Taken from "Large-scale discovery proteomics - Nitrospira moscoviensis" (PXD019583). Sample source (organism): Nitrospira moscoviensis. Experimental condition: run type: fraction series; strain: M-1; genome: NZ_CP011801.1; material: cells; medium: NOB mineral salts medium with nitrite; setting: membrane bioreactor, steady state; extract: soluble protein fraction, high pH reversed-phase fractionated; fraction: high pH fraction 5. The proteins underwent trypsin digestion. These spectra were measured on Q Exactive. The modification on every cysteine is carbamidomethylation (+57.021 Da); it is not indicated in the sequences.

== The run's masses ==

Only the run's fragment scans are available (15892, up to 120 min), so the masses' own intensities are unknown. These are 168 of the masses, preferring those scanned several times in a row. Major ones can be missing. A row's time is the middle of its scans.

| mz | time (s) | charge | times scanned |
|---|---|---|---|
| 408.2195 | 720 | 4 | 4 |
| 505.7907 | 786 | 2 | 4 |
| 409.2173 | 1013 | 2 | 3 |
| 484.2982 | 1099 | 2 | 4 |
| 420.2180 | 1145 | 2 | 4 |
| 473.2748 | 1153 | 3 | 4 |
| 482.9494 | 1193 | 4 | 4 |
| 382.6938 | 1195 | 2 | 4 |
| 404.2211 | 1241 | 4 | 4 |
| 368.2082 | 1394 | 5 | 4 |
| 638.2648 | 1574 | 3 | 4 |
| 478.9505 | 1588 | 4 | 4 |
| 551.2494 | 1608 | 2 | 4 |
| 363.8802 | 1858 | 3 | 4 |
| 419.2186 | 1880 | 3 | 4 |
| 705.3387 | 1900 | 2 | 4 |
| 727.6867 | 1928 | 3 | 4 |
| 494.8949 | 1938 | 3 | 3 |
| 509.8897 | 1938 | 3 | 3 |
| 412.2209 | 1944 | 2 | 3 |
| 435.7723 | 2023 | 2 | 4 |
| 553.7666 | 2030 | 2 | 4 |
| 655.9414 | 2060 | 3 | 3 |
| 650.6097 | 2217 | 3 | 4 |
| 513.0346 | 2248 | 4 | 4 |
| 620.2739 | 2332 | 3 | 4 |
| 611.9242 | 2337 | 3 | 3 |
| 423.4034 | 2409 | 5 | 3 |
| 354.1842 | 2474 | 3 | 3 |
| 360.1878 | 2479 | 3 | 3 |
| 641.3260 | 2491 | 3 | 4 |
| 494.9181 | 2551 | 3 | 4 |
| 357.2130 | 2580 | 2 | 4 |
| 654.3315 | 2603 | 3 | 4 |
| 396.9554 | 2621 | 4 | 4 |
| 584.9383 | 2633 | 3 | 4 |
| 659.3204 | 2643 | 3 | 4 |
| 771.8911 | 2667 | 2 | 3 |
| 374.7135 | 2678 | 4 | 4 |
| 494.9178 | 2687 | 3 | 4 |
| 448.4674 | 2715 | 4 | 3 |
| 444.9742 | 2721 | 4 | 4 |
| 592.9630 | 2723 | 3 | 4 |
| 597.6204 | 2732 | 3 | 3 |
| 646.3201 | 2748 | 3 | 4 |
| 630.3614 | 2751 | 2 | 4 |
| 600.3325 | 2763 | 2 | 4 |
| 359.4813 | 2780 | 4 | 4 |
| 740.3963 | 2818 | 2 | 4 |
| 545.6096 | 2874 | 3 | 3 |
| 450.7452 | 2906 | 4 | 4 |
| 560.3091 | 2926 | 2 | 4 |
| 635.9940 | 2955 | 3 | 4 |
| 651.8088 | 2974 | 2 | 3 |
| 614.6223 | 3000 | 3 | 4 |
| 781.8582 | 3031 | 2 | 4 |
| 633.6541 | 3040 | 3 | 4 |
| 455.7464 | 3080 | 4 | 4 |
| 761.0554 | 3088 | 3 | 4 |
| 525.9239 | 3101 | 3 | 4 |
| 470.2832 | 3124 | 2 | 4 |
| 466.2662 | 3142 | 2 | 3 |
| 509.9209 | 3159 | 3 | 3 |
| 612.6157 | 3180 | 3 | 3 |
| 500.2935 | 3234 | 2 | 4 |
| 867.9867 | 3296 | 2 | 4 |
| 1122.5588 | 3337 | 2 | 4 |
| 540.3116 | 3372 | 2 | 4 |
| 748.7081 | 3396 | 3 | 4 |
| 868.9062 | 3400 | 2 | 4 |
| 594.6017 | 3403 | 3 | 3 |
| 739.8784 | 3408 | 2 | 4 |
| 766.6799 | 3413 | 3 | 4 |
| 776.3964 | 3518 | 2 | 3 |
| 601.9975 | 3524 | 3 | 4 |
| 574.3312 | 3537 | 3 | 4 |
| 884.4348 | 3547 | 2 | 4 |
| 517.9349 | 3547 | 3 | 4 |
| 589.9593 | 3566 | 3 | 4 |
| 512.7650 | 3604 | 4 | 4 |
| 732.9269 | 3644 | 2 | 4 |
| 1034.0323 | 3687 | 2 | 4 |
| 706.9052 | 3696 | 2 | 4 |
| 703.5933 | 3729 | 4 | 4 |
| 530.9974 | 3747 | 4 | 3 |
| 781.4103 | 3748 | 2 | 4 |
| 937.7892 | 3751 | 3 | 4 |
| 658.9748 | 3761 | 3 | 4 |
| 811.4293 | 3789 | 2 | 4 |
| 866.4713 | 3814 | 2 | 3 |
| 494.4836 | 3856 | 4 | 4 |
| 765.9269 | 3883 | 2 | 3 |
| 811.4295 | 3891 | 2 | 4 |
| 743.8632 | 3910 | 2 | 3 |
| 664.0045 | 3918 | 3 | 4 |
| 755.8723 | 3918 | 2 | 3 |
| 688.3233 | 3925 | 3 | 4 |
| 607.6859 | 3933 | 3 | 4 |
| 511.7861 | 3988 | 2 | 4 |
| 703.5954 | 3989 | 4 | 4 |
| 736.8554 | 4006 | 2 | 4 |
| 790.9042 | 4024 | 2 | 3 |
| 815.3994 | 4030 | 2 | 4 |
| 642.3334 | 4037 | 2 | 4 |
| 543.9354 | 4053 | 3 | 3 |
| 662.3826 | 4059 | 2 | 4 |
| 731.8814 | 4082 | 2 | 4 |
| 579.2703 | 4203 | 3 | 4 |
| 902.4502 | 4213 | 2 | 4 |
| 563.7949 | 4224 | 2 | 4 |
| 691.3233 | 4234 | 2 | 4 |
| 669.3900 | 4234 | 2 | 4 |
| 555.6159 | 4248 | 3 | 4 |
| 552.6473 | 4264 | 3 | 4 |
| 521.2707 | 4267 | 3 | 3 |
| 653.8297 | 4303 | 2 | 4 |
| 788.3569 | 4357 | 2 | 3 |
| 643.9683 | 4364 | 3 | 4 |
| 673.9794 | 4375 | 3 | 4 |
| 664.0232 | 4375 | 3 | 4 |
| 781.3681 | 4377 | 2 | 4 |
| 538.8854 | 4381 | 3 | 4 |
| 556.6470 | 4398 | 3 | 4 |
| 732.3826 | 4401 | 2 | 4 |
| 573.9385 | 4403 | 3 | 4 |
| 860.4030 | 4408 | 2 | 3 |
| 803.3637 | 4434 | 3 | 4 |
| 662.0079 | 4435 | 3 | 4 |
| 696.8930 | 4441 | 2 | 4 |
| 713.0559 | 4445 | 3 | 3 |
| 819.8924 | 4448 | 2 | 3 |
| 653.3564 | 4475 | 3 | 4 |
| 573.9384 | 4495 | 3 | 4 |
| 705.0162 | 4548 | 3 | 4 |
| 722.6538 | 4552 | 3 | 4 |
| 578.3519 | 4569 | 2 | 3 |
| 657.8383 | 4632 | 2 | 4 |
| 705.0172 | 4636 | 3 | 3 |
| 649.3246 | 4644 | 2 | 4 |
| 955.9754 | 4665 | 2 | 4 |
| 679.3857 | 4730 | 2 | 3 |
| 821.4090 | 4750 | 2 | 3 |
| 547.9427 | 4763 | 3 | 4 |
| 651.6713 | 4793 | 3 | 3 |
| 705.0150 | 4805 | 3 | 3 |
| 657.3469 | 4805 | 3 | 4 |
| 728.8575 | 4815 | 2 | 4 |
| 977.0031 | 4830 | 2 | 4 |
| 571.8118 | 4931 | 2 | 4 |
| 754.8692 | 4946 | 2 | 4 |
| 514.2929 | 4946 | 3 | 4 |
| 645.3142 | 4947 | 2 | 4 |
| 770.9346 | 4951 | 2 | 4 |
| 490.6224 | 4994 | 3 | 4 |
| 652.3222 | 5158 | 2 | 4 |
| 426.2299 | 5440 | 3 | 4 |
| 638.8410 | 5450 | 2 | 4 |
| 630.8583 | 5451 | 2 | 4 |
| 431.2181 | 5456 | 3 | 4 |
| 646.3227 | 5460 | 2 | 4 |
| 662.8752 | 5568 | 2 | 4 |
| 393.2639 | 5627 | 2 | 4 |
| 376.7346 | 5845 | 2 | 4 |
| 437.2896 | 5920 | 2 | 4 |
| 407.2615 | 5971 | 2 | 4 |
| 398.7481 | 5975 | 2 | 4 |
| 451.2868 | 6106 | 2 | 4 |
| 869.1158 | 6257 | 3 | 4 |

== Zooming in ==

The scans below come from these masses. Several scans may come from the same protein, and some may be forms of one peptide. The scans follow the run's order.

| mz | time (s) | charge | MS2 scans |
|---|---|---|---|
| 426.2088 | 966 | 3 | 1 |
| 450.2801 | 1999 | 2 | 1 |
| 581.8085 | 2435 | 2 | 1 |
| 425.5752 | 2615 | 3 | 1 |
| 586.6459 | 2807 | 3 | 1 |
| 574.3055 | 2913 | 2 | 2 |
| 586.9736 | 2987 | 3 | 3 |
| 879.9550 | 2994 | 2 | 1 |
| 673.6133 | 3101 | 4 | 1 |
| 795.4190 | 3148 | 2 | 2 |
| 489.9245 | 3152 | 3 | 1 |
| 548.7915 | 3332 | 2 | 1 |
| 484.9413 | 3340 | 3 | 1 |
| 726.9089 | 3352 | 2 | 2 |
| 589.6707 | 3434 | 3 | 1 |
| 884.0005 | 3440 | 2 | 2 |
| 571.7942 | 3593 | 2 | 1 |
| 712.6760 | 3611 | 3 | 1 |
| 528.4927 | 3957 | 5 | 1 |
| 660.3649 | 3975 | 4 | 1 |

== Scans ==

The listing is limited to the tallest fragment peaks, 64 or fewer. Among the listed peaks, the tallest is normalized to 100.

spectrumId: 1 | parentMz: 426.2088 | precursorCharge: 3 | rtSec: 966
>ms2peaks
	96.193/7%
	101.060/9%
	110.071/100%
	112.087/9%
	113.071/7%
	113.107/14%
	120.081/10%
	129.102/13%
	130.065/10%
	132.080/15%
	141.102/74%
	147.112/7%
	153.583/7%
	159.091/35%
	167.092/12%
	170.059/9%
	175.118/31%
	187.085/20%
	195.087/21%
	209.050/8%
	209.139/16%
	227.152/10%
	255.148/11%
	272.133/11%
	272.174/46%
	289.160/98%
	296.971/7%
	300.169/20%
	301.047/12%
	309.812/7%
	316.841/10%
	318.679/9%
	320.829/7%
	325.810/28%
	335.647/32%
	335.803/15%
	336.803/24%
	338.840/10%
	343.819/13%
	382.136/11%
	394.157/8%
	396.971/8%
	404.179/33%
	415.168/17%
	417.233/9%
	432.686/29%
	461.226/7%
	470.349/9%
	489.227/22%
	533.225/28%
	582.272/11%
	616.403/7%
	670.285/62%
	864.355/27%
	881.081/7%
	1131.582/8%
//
Labelled peaks: 110.071 (immonium H), 112.087 (immonium R-NH3), 159.091 (immonium W), 167.092 (internal GH-CO), 175.118 (y1), 195.087 (internal GH), 272.133 (y2-NH3), 272.174 (a2), 289.160 (y2), 300.169 (b2), 335.647 (y5++), 382.136 (internal HED), 404.179 (y6++), 432.686 (y7++), 489.227 (y8++), 533.225 (y4), 582.272 (y9++), 670.285 (y5), 864.355 (y7)
Best match: IWIGHHEDNR
How sure: 0.99
Protein: Glycoside hydrolase, family 57 (NITMOv2_3743, A0A0K2GH10)

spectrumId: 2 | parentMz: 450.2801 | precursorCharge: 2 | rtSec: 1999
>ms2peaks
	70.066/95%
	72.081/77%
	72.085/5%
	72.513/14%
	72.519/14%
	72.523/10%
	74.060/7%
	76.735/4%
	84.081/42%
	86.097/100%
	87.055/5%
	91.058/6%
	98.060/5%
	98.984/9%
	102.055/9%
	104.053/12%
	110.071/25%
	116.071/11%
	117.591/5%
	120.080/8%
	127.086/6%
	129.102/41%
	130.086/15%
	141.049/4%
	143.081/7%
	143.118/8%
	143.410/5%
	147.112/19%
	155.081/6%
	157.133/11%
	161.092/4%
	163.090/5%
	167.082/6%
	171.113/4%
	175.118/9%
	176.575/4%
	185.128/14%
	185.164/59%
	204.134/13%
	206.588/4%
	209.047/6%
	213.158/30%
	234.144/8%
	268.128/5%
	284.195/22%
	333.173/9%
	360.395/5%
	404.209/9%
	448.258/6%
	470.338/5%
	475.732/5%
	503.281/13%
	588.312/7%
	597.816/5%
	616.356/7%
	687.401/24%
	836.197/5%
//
Labelled peaks: 72.081 (immonium V), 84.081 (immonium K-NH3), 86.097 (immonium L/I), 102.055 (immonium E), 129.102 (y1-H2O), 130.086 (y1-NH3), 143.118 (internal VA-CO), 147.112 (y1), 157.133 (internal LA-CO), 171.113 (internal VA), 185.128 (internal LA), 185.164 (a2), 204.134 (y2), 213.158 (b2), 284.195 (b3), 333.173 (y3), 404.209 (y4), 503.281 (y5), 616.356 (y6), 687.401 (y7)
Best match: VLALVAEGK
How sure: 0.99
Protein: Transcriptional regulatory protein DevR (DosR) (devR, A0A0K2G6X7)

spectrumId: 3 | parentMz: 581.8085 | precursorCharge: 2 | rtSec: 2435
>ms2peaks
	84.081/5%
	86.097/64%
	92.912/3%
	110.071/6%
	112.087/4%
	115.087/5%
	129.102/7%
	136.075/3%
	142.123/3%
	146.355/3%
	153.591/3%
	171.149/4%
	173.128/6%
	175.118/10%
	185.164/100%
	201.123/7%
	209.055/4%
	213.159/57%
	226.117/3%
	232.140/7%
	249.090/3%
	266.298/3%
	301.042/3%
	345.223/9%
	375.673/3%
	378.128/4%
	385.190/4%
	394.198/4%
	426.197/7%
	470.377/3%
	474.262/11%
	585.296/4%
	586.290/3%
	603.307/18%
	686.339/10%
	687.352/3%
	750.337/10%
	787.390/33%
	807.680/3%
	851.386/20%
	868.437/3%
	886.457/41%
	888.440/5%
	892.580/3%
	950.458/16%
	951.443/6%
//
Labelled peaks: 86.097 (immonium L/I), 112.087 (immonium R-NH3), 173.128 (internal VT-CO), 175.118 (y1), 185.164 (a2), 201.123 (internal VT), 213.159 (b2), 232.140 (y2), 249.090 (internal TM[+15.9949]), 345.223 (y3), 375.673 (y6++), 378.128 (internal TM[+15.9949]E), 394.198 (y7-CH4SO++), 426.197 (y7++), 474.262 (y4), 585.296 (y5-H2O), 603.307 (y5), 686.339 (y6-CH4SO), 750.337 (y6), 787.390 (y7-CH4SO), 851.386 (y7), 886.457 (y8-CH4SO), 950.458 (y8)
Best match: LVVTM[+15.9949]EELGR
How sure: 0.99
Protein: HTH luxR-type domain-containing protein (NITMOv2_3419, A0A0K2GFT1)

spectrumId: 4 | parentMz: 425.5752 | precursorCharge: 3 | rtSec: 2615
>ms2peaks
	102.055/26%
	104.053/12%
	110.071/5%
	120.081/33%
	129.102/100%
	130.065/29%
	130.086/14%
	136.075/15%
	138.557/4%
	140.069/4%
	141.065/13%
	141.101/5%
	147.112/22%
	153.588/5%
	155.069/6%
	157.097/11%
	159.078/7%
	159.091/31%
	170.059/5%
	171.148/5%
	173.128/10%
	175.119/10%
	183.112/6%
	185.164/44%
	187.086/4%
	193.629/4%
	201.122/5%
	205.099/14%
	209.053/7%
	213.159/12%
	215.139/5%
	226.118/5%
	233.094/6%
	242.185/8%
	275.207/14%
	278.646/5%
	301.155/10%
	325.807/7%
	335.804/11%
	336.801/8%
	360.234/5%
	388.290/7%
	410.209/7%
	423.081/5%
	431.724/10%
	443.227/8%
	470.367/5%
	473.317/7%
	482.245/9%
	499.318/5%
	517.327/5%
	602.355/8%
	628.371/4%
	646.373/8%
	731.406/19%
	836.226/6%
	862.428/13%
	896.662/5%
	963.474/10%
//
Against scan 3, the neutral mass is about 112.10 Da heavier. The peaks in common include that scan's b2. Shifted by that mass, divided by the ion's charge: that scan's y6 to 862.428 (y7 here), y6++ to 431.724 (y7++ here), y7 to 963.474 (y8 here), y7++ to 482.245 (y8++ here).
Labelled peaks: 102.055 (immonium E), 104.053 (immonium M), 129.102 (y1-H2O), 130.086 (y1-NH3), 147.112 (y1), 185.164 (a2), 213.159 (b2), 360.234 (y3), 431.724 (y7++), 473.317 (y4), 482.245 (y8++), 602.355 (y5), 731.406 (y6), 862.428 (y7), 963.474 (y8)
Best match: LVVTMEELGRK
How sure: 0.99
Protein: HTH luxR-type domain-containing protein (NITMOv2_3419, A0A0K2GFT1)

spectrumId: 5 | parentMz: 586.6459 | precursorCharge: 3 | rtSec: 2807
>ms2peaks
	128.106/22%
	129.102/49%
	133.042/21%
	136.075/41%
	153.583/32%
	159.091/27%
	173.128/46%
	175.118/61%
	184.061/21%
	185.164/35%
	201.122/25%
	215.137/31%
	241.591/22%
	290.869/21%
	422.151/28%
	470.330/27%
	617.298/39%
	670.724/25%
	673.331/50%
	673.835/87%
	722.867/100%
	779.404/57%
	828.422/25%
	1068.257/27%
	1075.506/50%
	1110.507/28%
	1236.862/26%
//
Labelled peaks: 173.128 (a2), 175.118 (y1), 201.122 (b2), 215.137 (internal TI), 617.298 (y6), 673.331 (y13++), 722.867 (y14++), 779.404 (y15++), 1075.506 (y10)
Best match: VTIVGGRPVFDANGAER
How sure: 0.90
Protein: Dihydroorotase (pyrC, A0A0K2GFT9)

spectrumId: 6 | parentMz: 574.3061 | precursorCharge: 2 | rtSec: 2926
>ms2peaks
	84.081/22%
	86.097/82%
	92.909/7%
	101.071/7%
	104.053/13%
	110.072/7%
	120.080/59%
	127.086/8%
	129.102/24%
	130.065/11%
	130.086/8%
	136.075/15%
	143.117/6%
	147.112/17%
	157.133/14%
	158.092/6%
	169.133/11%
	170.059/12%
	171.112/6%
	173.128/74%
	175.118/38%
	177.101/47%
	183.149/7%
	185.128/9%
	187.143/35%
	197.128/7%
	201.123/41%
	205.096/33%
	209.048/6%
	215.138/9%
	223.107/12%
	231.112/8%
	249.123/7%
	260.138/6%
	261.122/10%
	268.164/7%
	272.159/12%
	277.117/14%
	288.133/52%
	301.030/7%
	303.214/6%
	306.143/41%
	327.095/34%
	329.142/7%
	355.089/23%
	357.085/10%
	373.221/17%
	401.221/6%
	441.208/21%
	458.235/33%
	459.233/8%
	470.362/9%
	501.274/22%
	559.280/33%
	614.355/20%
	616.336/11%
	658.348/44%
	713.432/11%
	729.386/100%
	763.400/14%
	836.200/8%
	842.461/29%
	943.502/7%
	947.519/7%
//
Labelled peaks: 86.097 (immonium L/I), 120.080 (immonium F), 143.117 (internal AV-CO), 157.133 (internal IA-CO), 158.092 (y1-NH3), 171.112 (internal AV), 173.128 (internal VT-CO), 175.118 (y1), 177.101 (a2), 185.128 (internal IA), 187.143 (internal TI-CO), 197.128 (internal TI-H2O), 201.123 (internal VT), 205.096 (b2), 215.138 (internal TI), 231.112 (internal FT-H2O), 249.123 (internal FT), 272.159 (internal AVT), 288.133 (b3-H2O), 306.143 (b3), 441.208 (y4-NH3), 458.235 (y4), 559.280 (y5), 658.348 (y6), 729.386 (y7), 842.461 (y8)
Best match: GFTIAVTPGER
How sure: 0.99
Protein: Multidrug resistance ABC transporter ATP-binding and permease (NITMOv2_2407, A0A0K2GDZ0)

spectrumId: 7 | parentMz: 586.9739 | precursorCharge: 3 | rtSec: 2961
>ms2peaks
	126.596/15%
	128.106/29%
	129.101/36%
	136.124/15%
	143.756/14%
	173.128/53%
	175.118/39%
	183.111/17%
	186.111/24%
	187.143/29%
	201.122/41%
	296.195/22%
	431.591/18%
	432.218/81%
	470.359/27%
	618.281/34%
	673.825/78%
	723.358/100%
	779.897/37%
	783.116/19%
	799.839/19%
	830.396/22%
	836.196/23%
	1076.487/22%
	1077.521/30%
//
Compared with scan 5, this peptide measures about 0.98 Da heavier. The peaks in common include that scan's b2 and y1. Shifted by that mass, divided by the ion's charge: scan 5's y6 to 618.281, y10 to 1076.487, y13++ to 673.825, y14++ to 723.358, y15++ to 779.897.
Labelled peaks: 173.128 (a2), 175.118 (y1), 183.111 (b2-H2O), 201.122 (b2), 296.195 (b3-H2O), 432.218 (y4), 618.281 (y6), 673.825 (y13++), 723.358 (y14++), 779.897 (y15++), 1076.487 (y10)
Best match: VTIVGGRPVFDAN[+0.9840]GAER
How sure: 0.90
Protein: Dihydroorotase (pyrC, A0A0K2GFT9)

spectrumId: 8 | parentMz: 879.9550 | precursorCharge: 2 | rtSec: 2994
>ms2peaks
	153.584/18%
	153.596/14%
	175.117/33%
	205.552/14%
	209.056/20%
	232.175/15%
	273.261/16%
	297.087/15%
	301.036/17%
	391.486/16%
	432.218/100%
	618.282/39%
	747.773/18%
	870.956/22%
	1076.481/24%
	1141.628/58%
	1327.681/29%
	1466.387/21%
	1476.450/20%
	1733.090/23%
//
The same neutral mass as scan 7, in a different charge state. Shared peaks include scan 7's y1, y4, y6 and y10.
Labelled peaks: 175.117 (y1), 432.218 (y4), 618.282 (y6), 870.956 (precursor-H2O++), 1076.481 (y10), 1141.628 (b11), 1327.681 (b13)
Best match: VTIVGGRPVFDAN[+0.9840]GAER
How sure: 0.90
Protein: Dihydroorotase (pyrC, A0A0K2GFT9)

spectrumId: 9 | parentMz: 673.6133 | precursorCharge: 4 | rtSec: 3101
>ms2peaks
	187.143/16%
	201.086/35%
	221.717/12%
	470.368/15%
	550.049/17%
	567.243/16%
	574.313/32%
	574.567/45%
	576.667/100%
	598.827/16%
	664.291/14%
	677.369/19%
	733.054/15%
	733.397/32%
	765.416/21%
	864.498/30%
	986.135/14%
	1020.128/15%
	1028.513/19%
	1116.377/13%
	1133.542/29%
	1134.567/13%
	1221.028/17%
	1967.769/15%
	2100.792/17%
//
Labelled peaks: none
Best match: none found

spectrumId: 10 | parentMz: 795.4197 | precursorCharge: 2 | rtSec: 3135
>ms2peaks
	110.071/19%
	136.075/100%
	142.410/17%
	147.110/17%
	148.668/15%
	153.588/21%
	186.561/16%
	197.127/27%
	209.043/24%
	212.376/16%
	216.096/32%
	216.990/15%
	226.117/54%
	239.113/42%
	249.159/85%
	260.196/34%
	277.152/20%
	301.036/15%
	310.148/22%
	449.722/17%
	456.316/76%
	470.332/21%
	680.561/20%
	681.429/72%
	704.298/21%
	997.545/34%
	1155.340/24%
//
Labelled peaks: 136.075 (immonium Y), 147.110 (y1), 197.127 (internal PV), 216.096 (internal TN), 226.117 (internal PQ), 249.159 (a2), 260.196 (y2), 277.152 (b2), 456.316 (y4), 681.429 (y6), 997.545 (y10)
Best match: YITNTGGAMPQPVLK
How sure: 0.90
Protein: Long-chain fatty acid-CoA ligase (fadD, A0A0K2GFN8)

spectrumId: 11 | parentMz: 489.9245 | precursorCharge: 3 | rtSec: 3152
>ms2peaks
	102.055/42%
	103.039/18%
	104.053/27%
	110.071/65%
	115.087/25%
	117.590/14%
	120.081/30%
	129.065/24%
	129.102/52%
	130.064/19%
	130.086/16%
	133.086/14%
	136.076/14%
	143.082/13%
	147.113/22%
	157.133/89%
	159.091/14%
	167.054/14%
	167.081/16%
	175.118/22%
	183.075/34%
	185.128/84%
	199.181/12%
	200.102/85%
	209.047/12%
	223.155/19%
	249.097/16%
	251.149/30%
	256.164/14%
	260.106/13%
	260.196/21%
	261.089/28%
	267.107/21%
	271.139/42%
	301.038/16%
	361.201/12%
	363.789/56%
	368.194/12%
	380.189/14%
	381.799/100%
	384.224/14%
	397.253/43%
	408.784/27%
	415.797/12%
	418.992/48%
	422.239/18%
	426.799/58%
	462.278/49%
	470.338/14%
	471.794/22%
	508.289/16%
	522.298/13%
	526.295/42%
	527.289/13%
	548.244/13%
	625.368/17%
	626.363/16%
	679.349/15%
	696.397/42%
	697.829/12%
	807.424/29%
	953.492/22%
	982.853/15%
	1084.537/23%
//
Labelled peaks: 102.055 (immonium E), 104.053 (immonium M), 110.071 (immonium H), 129.102 (y1-H2O), 130.086 (y1-NH3), 147.113 (y1), 157.133 (a2), 185.128 (b2), 256.164 (b3), 260.196 (y2), 271.139 (internal AAQ), 380.189 (internal EHL), 384.224 (b4), 397.253 (y3), 508.289 (y4-H2O), 526.295 (y4), 625.368 (y5), 696.397 (y6), 807.424 (y7-NH3), 953.492 (y8), 1084.537 (y9)
Best match: LAAQMEQAVEHLK
How sure: 0.99
Protein: Ribosome-recycling factor (frr, A0A0K2GB51)

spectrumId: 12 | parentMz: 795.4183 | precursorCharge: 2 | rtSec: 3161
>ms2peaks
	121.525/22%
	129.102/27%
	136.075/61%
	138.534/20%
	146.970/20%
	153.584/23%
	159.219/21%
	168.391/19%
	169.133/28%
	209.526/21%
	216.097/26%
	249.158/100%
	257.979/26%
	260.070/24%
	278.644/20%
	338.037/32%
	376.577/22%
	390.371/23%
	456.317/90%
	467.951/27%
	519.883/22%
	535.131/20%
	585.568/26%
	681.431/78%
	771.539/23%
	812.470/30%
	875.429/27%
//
Labelled peaks: 129.102 (y1-H2O), 136.075 (immonium Y), 216.097 (internal TN), 249.158 (a2), 456.317 (y4), 681.431 (y6), 812.470 (y7)
Best match: YITNTGGAMPQPVLK
How sure: 0.60
Protein: Long-chain fatty acid-CoA ligase (fadD, A0A0K2GFN8), if the peptide is right

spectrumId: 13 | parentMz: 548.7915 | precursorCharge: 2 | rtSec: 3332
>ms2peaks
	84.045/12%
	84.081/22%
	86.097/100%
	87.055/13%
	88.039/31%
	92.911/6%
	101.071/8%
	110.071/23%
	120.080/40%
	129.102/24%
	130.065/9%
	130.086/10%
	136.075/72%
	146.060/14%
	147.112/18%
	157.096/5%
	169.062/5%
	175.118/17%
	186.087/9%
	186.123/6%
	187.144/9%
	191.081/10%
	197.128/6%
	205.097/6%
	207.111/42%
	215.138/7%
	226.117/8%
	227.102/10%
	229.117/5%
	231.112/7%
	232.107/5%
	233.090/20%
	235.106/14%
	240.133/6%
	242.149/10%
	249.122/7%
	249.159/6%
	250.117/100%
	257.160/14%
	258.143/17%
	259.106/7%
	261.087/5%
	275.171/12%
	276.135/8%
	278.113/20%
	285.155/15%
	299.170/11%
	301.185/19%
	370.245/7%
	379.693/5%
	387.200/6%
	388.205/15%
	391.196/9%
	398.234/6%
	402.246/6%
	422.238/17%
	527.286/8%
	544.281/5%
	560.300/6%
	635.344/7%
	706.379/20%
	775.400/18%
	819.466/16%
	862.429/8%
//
Labelled peaks: 84.045 (immonium Q-NH3), 84.081 (immonium K-NH3), 86.097 (immonium L/I), 87.055 (a1), 101.071 (immonium Q), 120.080 (immonium F), 129.102 (y1-H2O), 130.086 (y1-NH3), 136.075 (immonium Y), 147.112 (y1), 186.087 (internal AN), 250.117 (a2), 257.160 (y2-H2O), 258.143 (y2-NH3), 261.087 (b2-NH3), 275.171 (y2), 276.135 (internal FQ), 278.113 (b2), 285.155 (internal ANV), 299.170 (internal LAN), 391.196 (b3), 422.238 (y3), 635.344 (y5), 706.379 (y6), 819.466 (y7)
Best match: NYLANVFQK
How sure: 0.99
Protein: Transcriptional regulatory protein DevR (DosR) (devR, A0A0K2G6X7)

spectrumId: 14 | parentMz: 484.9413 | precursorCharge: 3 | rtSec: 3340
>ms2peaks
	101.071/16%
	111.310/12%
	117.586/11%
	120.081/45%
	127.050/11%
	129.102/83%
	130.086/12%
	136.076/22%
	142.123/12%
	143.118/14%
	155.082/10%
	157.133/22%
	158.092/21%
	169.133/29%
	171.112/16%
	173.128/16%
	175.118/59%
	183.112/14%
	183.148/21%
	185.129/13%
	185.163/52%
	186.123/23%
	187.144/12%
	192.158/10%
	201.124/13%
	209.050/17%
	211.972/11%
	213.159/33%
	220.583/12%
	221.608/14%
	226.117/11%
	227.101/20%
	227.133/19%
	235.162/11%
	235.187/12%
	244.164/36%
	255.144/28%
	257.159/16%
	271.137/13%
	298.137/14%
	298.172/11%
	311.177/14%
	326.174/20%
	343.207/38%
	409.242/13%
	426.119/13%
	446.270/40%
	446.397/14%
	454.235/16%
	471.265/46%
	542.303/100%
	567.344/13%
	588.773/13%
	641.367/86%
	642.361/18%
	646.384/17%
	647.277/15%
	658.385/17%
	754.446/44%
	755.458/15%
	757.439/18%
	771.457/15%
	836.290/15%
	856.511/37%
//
Labelled peaks: 101.071 (immonium Q), 129.102 (a2), 158.092 (y1-NH3), 175.118 (y1), 255.144 (y2-NH3), 271.137 (b3), 326.174 (y3-NH3), 343.207 (y3), 454.235 (y4-NH3), 471.265 (y4), 542.303 (y5), 641.367 (y6), 754.446 (y7)
Best match: VGNIDTVIVAQAPR
How sure: 0.99
Protein: 2-C-methyl-D-erythritol 2,4-cyclodiphosphate synthase (ispF, A0A0K2GFY9)

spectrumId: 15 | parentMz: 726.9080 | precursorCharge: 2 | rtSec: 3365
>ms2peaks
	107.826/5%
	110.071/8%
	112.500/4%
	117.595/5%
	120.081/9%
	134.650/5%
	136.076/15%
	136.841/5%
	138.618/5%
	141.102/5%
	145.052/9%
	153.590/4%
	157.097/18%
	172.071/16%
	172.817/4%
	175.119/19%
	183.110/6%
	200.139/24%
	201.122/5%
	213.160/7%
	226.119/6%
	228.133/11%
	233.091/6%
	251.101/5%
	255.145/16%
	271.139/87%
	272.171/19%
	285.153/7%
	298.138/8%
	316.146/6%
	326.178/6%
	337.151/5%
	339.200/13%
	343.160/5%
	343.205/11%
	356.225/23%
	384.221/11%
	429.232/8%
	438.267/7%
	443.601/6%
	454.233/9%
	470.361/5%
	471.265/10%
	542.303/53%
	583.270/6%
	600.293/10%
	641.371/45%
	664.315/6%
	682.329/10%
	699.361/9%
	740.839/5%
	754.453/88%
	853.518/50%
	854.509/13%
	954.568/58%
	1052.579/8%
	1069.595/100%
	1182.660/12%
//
Same neutral mass as scan 14, at another charge and at about the same time. The peaks in common include that scan's b3, y1, y3, y4, y5, y6 and y7.
Labelled peaks: 157.097 (b2), 172.071 (internal GN), 175.119 (y1), 183.110 (internal TV-H2O), 200.139 (internal NI-CO), 201.122 (internal TV), 213.160 (internal VI), 228.133 (internal NI), 255.145 (y2-NH3), 271.139 (b3), 272.171 (y2), 285.153 (internal GNI), 298.138 (internal DTV-H2O), 316.146 (internal DTV), 326.178 (y3-NH3), 343.160 (internal NID), 343.205 (y3), 356.225 (a4), 384.221 (b4), 429.232 (internal IDTV), 454.233 (y4-NH3), 471.265 (y4), 542.303 (y5), 583.270 (b6-NH3), 600.293 (b6), 641.371 (y6), 682.329 (b7-NH3), 699.361 (b7), 754.453 (y7), 853.518 (y8), 954.568 (y9), 1052.579 (y10-NH3), 1069.595 (y10)
Best match: VGNIDTVIVAQAPR
How sure: 0.99
Protein: 2-C-methyl-D-erythritol 2,4-cyclodiphosphate synthase (ispF, A0A0K2GFY9)

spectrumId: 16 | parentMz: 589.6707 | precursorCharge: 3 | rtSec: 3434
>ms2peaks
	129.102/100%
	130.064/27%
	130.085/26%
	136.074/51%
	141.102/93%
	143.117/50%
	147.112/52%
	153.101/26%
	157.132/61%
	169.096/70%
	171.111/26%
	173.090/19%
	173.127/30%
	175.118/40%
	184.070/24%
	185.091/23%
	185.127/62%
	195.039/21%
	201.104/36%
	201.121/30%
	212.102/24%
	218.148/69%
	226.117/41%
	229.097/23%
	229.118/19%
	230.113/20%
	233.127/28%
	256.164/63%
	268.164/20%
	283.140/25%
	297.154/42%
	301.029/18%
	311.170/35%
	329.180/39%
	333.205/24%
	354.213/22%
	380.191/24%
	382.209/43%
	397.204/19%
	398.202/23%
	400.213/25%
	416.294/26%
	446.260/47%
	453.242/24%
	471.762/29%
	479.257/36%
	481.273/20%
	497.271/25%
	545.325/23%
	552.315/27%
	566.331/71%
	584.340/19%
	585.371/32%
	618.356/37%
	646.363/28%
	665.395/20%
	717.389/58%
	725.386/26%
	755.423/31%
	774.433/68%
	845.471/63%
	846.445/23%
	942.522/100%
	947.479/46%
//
Labelled peaks: 129.102 (y1-H2O), 130.085 (y1-NH3), 147.112 (y1), 157.132 (a2), 185.127 (b2), 201.121 (y2-NH3), 212.102 (internal GAT-H2O), 218.148 (y2), 226.117 (internal PAG), 230.113 (internal GAT), 256.164 (b3), 297.154 (internal APAG), 311.170 (internal AAPA), 329.180 (internal VGAT), 398.202 (internal PAGAT), 446.260 (y4), 471.762 (y10++), 497.271 (internal PAGATV), 545.325 (y5), 566.331 (b7-H2O), 584.340 (b7), 646.363 (y6), 665.395 (b8-H2O), 774.433 (y8), 845.471 (y9), 942.522 (y10)
Best match: IAAVGATVAAPAGATVIDAK
How sure: 0.99
Protein: Dihydroorotase (pyrC, A0A0K2GFT9)

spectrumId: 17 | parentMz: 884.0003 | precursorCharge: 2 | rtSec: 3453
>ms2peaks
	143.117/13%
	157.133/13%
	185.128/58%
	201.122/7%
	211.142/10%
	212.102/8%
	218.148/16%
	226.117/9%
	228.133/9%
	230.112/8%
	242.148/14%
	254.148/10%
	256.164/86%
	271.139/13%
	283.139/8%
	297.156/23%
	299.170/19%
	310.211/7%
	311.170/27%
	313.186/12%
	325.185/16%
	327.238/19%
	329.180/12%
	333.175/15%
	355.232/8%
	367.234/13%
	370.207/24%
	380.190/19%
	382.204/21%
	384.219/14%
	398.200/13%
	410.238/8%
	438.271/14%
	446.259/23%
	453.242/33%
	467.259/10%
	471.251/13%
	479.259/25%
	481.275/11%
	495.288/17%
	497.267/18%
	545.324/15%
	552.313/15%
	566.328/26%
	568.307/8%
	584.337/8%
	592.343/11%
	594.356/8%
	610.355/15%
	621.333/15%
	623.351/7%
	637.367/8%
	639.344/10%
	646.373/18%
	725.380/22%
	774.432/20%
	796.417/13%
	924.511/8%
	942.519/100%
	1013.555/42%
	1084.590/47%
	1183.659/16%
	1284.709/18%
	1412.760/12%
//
The same neutral mass as scan 16, in a different charge state and at about the same time. Recurring here: that scan's b3, b7, y2, y4, y5, y6, y8 and y10.
Labelled peaks: 157.133 (a2), 185.128 (b2), 201.122 (y2-NH3), 212.102 (internal GAT-H2O), 218.148 (y2), 226.117 (internal PAG), 228.133 (internal AVG), 230.112 (internal GAT), 242.148 (internal AAV), 256.164 (b3), 297.156 (internal APAG), 299.170 (internal AAVG), 311.170 (internal AAPA), 327.238 (a4), 329.180 (internal VGAT), 333.175 (y3), 355.232 (b4), 398.200 (internal PAGAT), 446.259 (y4), 497.267 (internal PAGATV), 545.324 (y5), 566.328 (b7-H2O), 584.337 (b7), 646.373 (y6), 774.432 (y8), 924.511 (y10-H2O), 942.519 (y10), 1013.555 (y11), 1084.590 (y12), 1183.659 (y13), 1284.709 (y14), 1412.760 (y16)
Best match: IAAVGATVAAPAGATVIDAK
How sure: 0.99
Protein: Dihydroorotase (pyrC, A0A0K2GFT9)

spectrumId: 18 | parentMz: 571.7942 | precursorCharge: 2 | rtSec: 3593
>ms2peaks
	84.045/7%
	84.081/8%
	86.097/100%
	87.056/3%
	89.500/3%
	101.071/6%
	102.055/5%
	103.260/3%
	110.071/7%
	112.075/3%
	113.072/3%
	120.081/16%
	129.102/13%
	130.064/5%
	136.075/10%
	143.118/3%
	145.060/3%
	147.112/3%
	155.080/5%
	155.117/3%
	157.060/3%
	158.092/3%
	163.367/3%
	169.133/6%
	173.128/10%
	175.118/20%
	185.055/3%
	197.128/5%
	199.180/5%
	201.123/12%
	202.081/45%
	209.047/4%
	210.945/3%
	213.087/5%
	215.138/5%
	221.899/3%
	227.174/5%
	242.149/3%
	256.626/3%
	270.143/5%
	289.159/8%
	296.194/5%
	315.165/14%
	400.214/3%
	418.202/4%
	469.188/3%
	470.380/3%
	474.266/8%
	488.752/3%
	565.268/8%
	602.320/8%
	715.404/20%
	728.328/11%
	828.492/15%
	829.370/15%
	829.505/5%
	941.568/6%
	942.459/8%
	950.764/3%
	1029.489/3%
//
Labelled peaks: 84.045 (immonium E-H2O), 86.097 (immonium L/I), 87.056 (immonium N), 102.055 (immonium E), 120.081 (immonium F), 136.075 (immonium Y), 158.092 (y1-NH3), 173.128 (a2), 175.118 (y1), 197.128 (internal IT-H2O), 201.123 (b2), 215.138 (internal IT), 289.159 (y2), 296.194 (b3-H2O), 418.202 (y3), 565.268 (y4), 728.328 (y5), 829.370 (y6), 942.459 (y7), 1029.489 (y8)
Best match: LSITYFENR
How sure: 0.99
Protein: Multidrug resistance ABC transporter ATP-binding and permease (NITMOv2_2407, A0A0K2GDZ0)
Likely co-fragmented peptide: SNILLQGLER (2+, m/z 571.83): 202.081 (b2), 315.165 (b3), 474.266 (y4), 602.320 (y5), 715.404 (y6), 828.492 (y7), 941.568 (y8)

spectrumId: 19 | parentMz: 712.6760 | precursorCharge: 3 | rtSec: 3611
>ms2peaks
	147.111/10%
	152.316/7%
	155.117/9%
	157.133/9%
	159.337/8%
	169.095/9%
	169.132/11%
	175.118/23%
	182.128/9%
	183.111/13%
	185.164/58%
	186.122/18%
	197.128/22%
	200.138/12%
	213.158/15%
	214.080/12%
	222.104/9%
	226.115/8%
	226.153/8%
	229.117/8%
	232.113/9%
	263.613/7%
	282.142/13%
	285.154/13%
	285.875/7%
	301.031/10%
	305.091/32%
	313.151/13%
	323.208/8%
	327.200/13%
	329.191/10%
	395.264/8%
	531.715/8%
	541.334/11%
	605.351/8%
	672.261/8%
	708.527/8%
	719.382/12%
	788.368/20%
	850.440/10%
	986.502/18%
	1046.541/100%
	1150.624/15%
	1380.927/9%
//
Labelled peaks: 175.118 (y1), 305.091 (b3), 605.351 (y5), 719.382 (y6), 1046.541 (y9)
Best match: SGCVAISDDGKPVMNSLVMR
How sure: 0.90
Protein: Dihydroorotase (pyrC, A0A0K2GFT9)

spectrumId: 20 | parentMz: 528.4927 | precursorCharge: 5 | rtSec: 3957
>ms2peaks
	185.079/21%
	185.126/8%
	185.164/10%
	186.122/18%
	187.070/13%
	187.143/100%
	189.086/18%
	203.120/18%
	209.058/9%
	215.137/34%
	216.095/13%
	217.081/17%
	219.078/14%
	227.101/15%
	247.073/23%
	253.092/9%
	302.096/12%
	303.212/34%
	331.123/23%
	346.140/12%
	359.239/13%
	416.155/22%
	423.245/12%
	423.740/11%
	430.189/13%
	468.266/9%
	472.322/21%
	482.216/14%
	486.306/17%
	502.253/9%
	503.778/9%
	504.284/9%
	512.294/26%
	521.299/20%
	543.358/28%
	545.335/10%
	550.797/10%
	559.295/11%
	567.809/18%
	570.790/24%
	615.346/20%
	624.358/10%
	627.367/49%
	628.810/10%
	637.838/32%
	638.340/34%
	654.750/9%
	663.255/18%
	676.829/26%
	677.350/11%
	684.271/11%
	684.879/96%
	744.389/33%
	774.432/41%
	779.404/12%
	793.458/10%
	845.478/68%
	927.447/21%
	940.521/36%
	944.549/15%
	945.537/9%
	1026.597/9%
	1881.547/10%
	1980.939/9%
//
Labelled peaks: 215.137 (a2), 303.212 (y2), 331.123 (internal SEN), 423.245 (y7++), 430.189 (internal VSEN), 468.266 (b8-H2O++), 503.778 (b9-H2O++), 504.284 (b9-NH3++), 545.335 (y4), 567.809 (b10-H2O++), 624.358 (b11-H2O++), 637.838 (y11++), 638.340 (y11++ M+1), 774.432 (y6), 779.404 (b21+++), 845.478 (y7), 944.549 (y8)
Best match: EIKKPELDAQLVSENVATQLEKR
How sure: 0.90
Protein: Small ribosomal subunit protein uS3 (rpsC, A0A0K2G9M2)

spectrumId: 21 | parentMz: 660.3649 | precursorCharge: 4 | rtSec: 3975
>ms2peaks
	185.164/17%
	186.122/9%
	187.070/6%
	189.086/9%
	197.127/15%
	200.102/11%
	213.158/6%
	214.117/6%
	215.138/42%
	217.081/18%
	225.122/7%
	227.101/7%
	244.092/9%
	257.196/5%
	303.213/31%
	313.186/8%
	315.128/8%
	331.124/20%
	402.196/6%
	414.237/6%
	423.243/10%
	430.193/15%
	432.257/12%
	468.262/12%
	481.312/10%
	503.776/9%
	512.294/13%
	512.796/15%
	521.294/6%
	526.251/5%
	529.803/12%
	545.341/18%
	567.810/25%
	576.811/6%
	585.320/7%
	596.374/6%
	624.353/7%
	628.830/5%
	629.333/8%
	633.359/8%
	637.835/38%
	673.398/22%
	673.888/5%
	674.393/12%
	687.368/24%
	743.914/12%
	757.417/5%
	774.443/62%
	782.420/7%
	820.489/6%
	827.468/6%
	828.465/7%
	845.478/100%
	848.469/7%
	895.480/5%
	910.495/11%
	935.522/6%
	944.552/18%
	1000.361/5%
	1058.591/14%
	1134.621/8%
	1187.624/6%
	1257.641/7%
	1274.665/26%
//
Same neutral mass as scan 20, in a different charge state and at about the same time. Recurring here: scan 20's y2, y4, y6, y7, y7++, y8 and y11++.
Labelled peaks: 185.164 (internal LV-CO), 186.122 (internal NV-CO), 187.070 (internal DA), 189.086 (internal SE-CO), 200.102 (internal AQ), 213.158 (internal LV), 214.117 (internal NV), 215.138 (a2), 217.081 (internal SE), 225.122 (b2-H2O), 227.101 (internal PE), 244.092 (internal EN), 257.196 (internal KK), 303.213 (y2), 313.186 (internal AQL), 315.128 (internal DAQ), 331.124 (internal SEN), 414.237 (y7-H2O++), 423.243 (y7++), 430.193 (internal VSEN), 432.257 (y3), 468.262 (b8-H2O++), 481.312 (b4-H2O), 503.776 (b9-H2O++), 521.294 (y9-NH3++), 526.251 (internal PELDA), 529.803 (y9++), 545.341 (y4), 567.810 (b10-H2O++), 576.811 (b10++), 585.320 (y10-H2O++), 596.374 (b5), 624.353 (b11-H2O++), 628.830 (y11-H2O++), 629.333 (y11-NH3++), 633.359 (b11++), 637.835 (y11++), 673.398 (y5), 673.888 (b12-H2O++), 687.368 (y12++), 743.914 (y13++), 757.417 (y6-NH3), 774.443 (y6), 782.420 (b14-NH3++), 820.489 (b7-H2O), 827.468 (y7-H2O), 828.465 (y7-NH3), 845.478 (y7), 935.522 (b8-H2O), 944.552 (y8), 1058.591 (y9), 1134.621 (y20++), 1187.624 (y10), 1257.641 (y11-NH3), 1274.665 (y11)
Best match: EIKKPELDAQLVSENVATQLEKR
How sure: 0.99
Protein: Small ribosomal subunit protein uS3 (rpsC, A0A0K2G9M2)

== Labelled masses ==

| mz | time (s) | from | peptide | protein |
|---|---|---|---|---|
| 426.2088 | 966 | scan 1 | IWIGHHEDNR | Glycoside hydrolase, family 57 (A0A0K2GH10) |
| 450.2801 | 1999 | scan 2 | VLALVAEGK | devR |
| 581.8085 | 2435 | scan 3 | LVVTM[+15.9949]EELGR | HTH luxR-type domain-containing protein (A0A0K2GFT1) |
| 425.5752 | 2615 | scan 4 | LVVTMEELGRK | HTH luxR-type domain-containing protein (A0A0K2GFT1) |
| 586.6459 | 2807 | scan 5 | VTIVGGRPVFDANGAER | pyrC |
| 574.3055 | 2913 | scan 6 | GFTIAVTPGER | Multidrug resistance ABC transporter ATP-binding and permease (A0A0K2GDZ0) |
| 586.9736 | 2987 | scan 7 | VTIVGGRPVFDAN[+0.9840]GAER | pyrC |
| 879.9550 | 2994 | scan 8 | VTIVGGRPVFDAN[+0.9840]GAER | pyrC |
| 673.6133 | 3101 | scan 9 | unknown | - |
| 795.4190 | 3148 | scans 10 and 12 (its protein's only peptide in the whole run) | YITNTGGAMPQPVLK | fadD (rests on one peptide) |
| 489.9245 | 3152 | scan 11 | LAAQMEQAVEHLK | frr |
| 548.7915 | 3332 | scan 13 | NYLANVFQK | devR |
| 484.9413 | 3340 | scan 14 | VGNIDTVIVAQAPR | ispF |
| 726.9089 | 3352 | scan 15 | VGNIDTVIVAQAPR | ispF |
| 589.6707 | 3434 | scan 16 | IAAVGATVAAPAGATVIDAK | pyrC |
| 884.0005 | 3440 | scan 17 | IAAVGATVAAPAGATVIDAK | pyrC |
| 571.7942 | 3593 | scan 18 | LSITYFENR | Multidrug resistance ABC transporter ATP-binding and permease (A0A0K2GDZ0) |
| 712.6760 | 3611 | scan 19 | SGCVAISDDGKPVMNSLVMR | pyrC |
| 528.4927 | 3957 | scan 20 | EIKKPELDAQLVSENVATQLEKR | rpsC |
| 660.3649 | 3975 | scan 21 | EIKKPELDAQLVSENVATQLEKR | rpsC |

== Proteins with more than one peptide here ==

- Scans 2 and 13: 2 peptides of Transcriptional regulatory protein DevR (DosR) (devR, A0A0K2G6X7). These scans cover residues 166-174 and 192-200 of its 218 residues.
- Scans 3 and 4: 2 peptides of HTH luxR-type domain-containing protein (NITMOv2_3419, A0A0K2GFT1). These scans cover residues 121-131 of its 202 residues.
- Scans 5, 7, 8, 16, 17 and 19: 3 peptides of Dihydroorotase (pyrC, A0A0K2GFT9). These scans cover residues 29-48, 144-163 and 412-428 of its 428 residues.
- Scans 6 and 18: 2 peptides of Multidrug resistance ABC transporter ATP-binding and permease (NITMOv2_2407, A0A0K2GDZ0). These scans cover residues 102-110 and 354-364 of its 574 residues.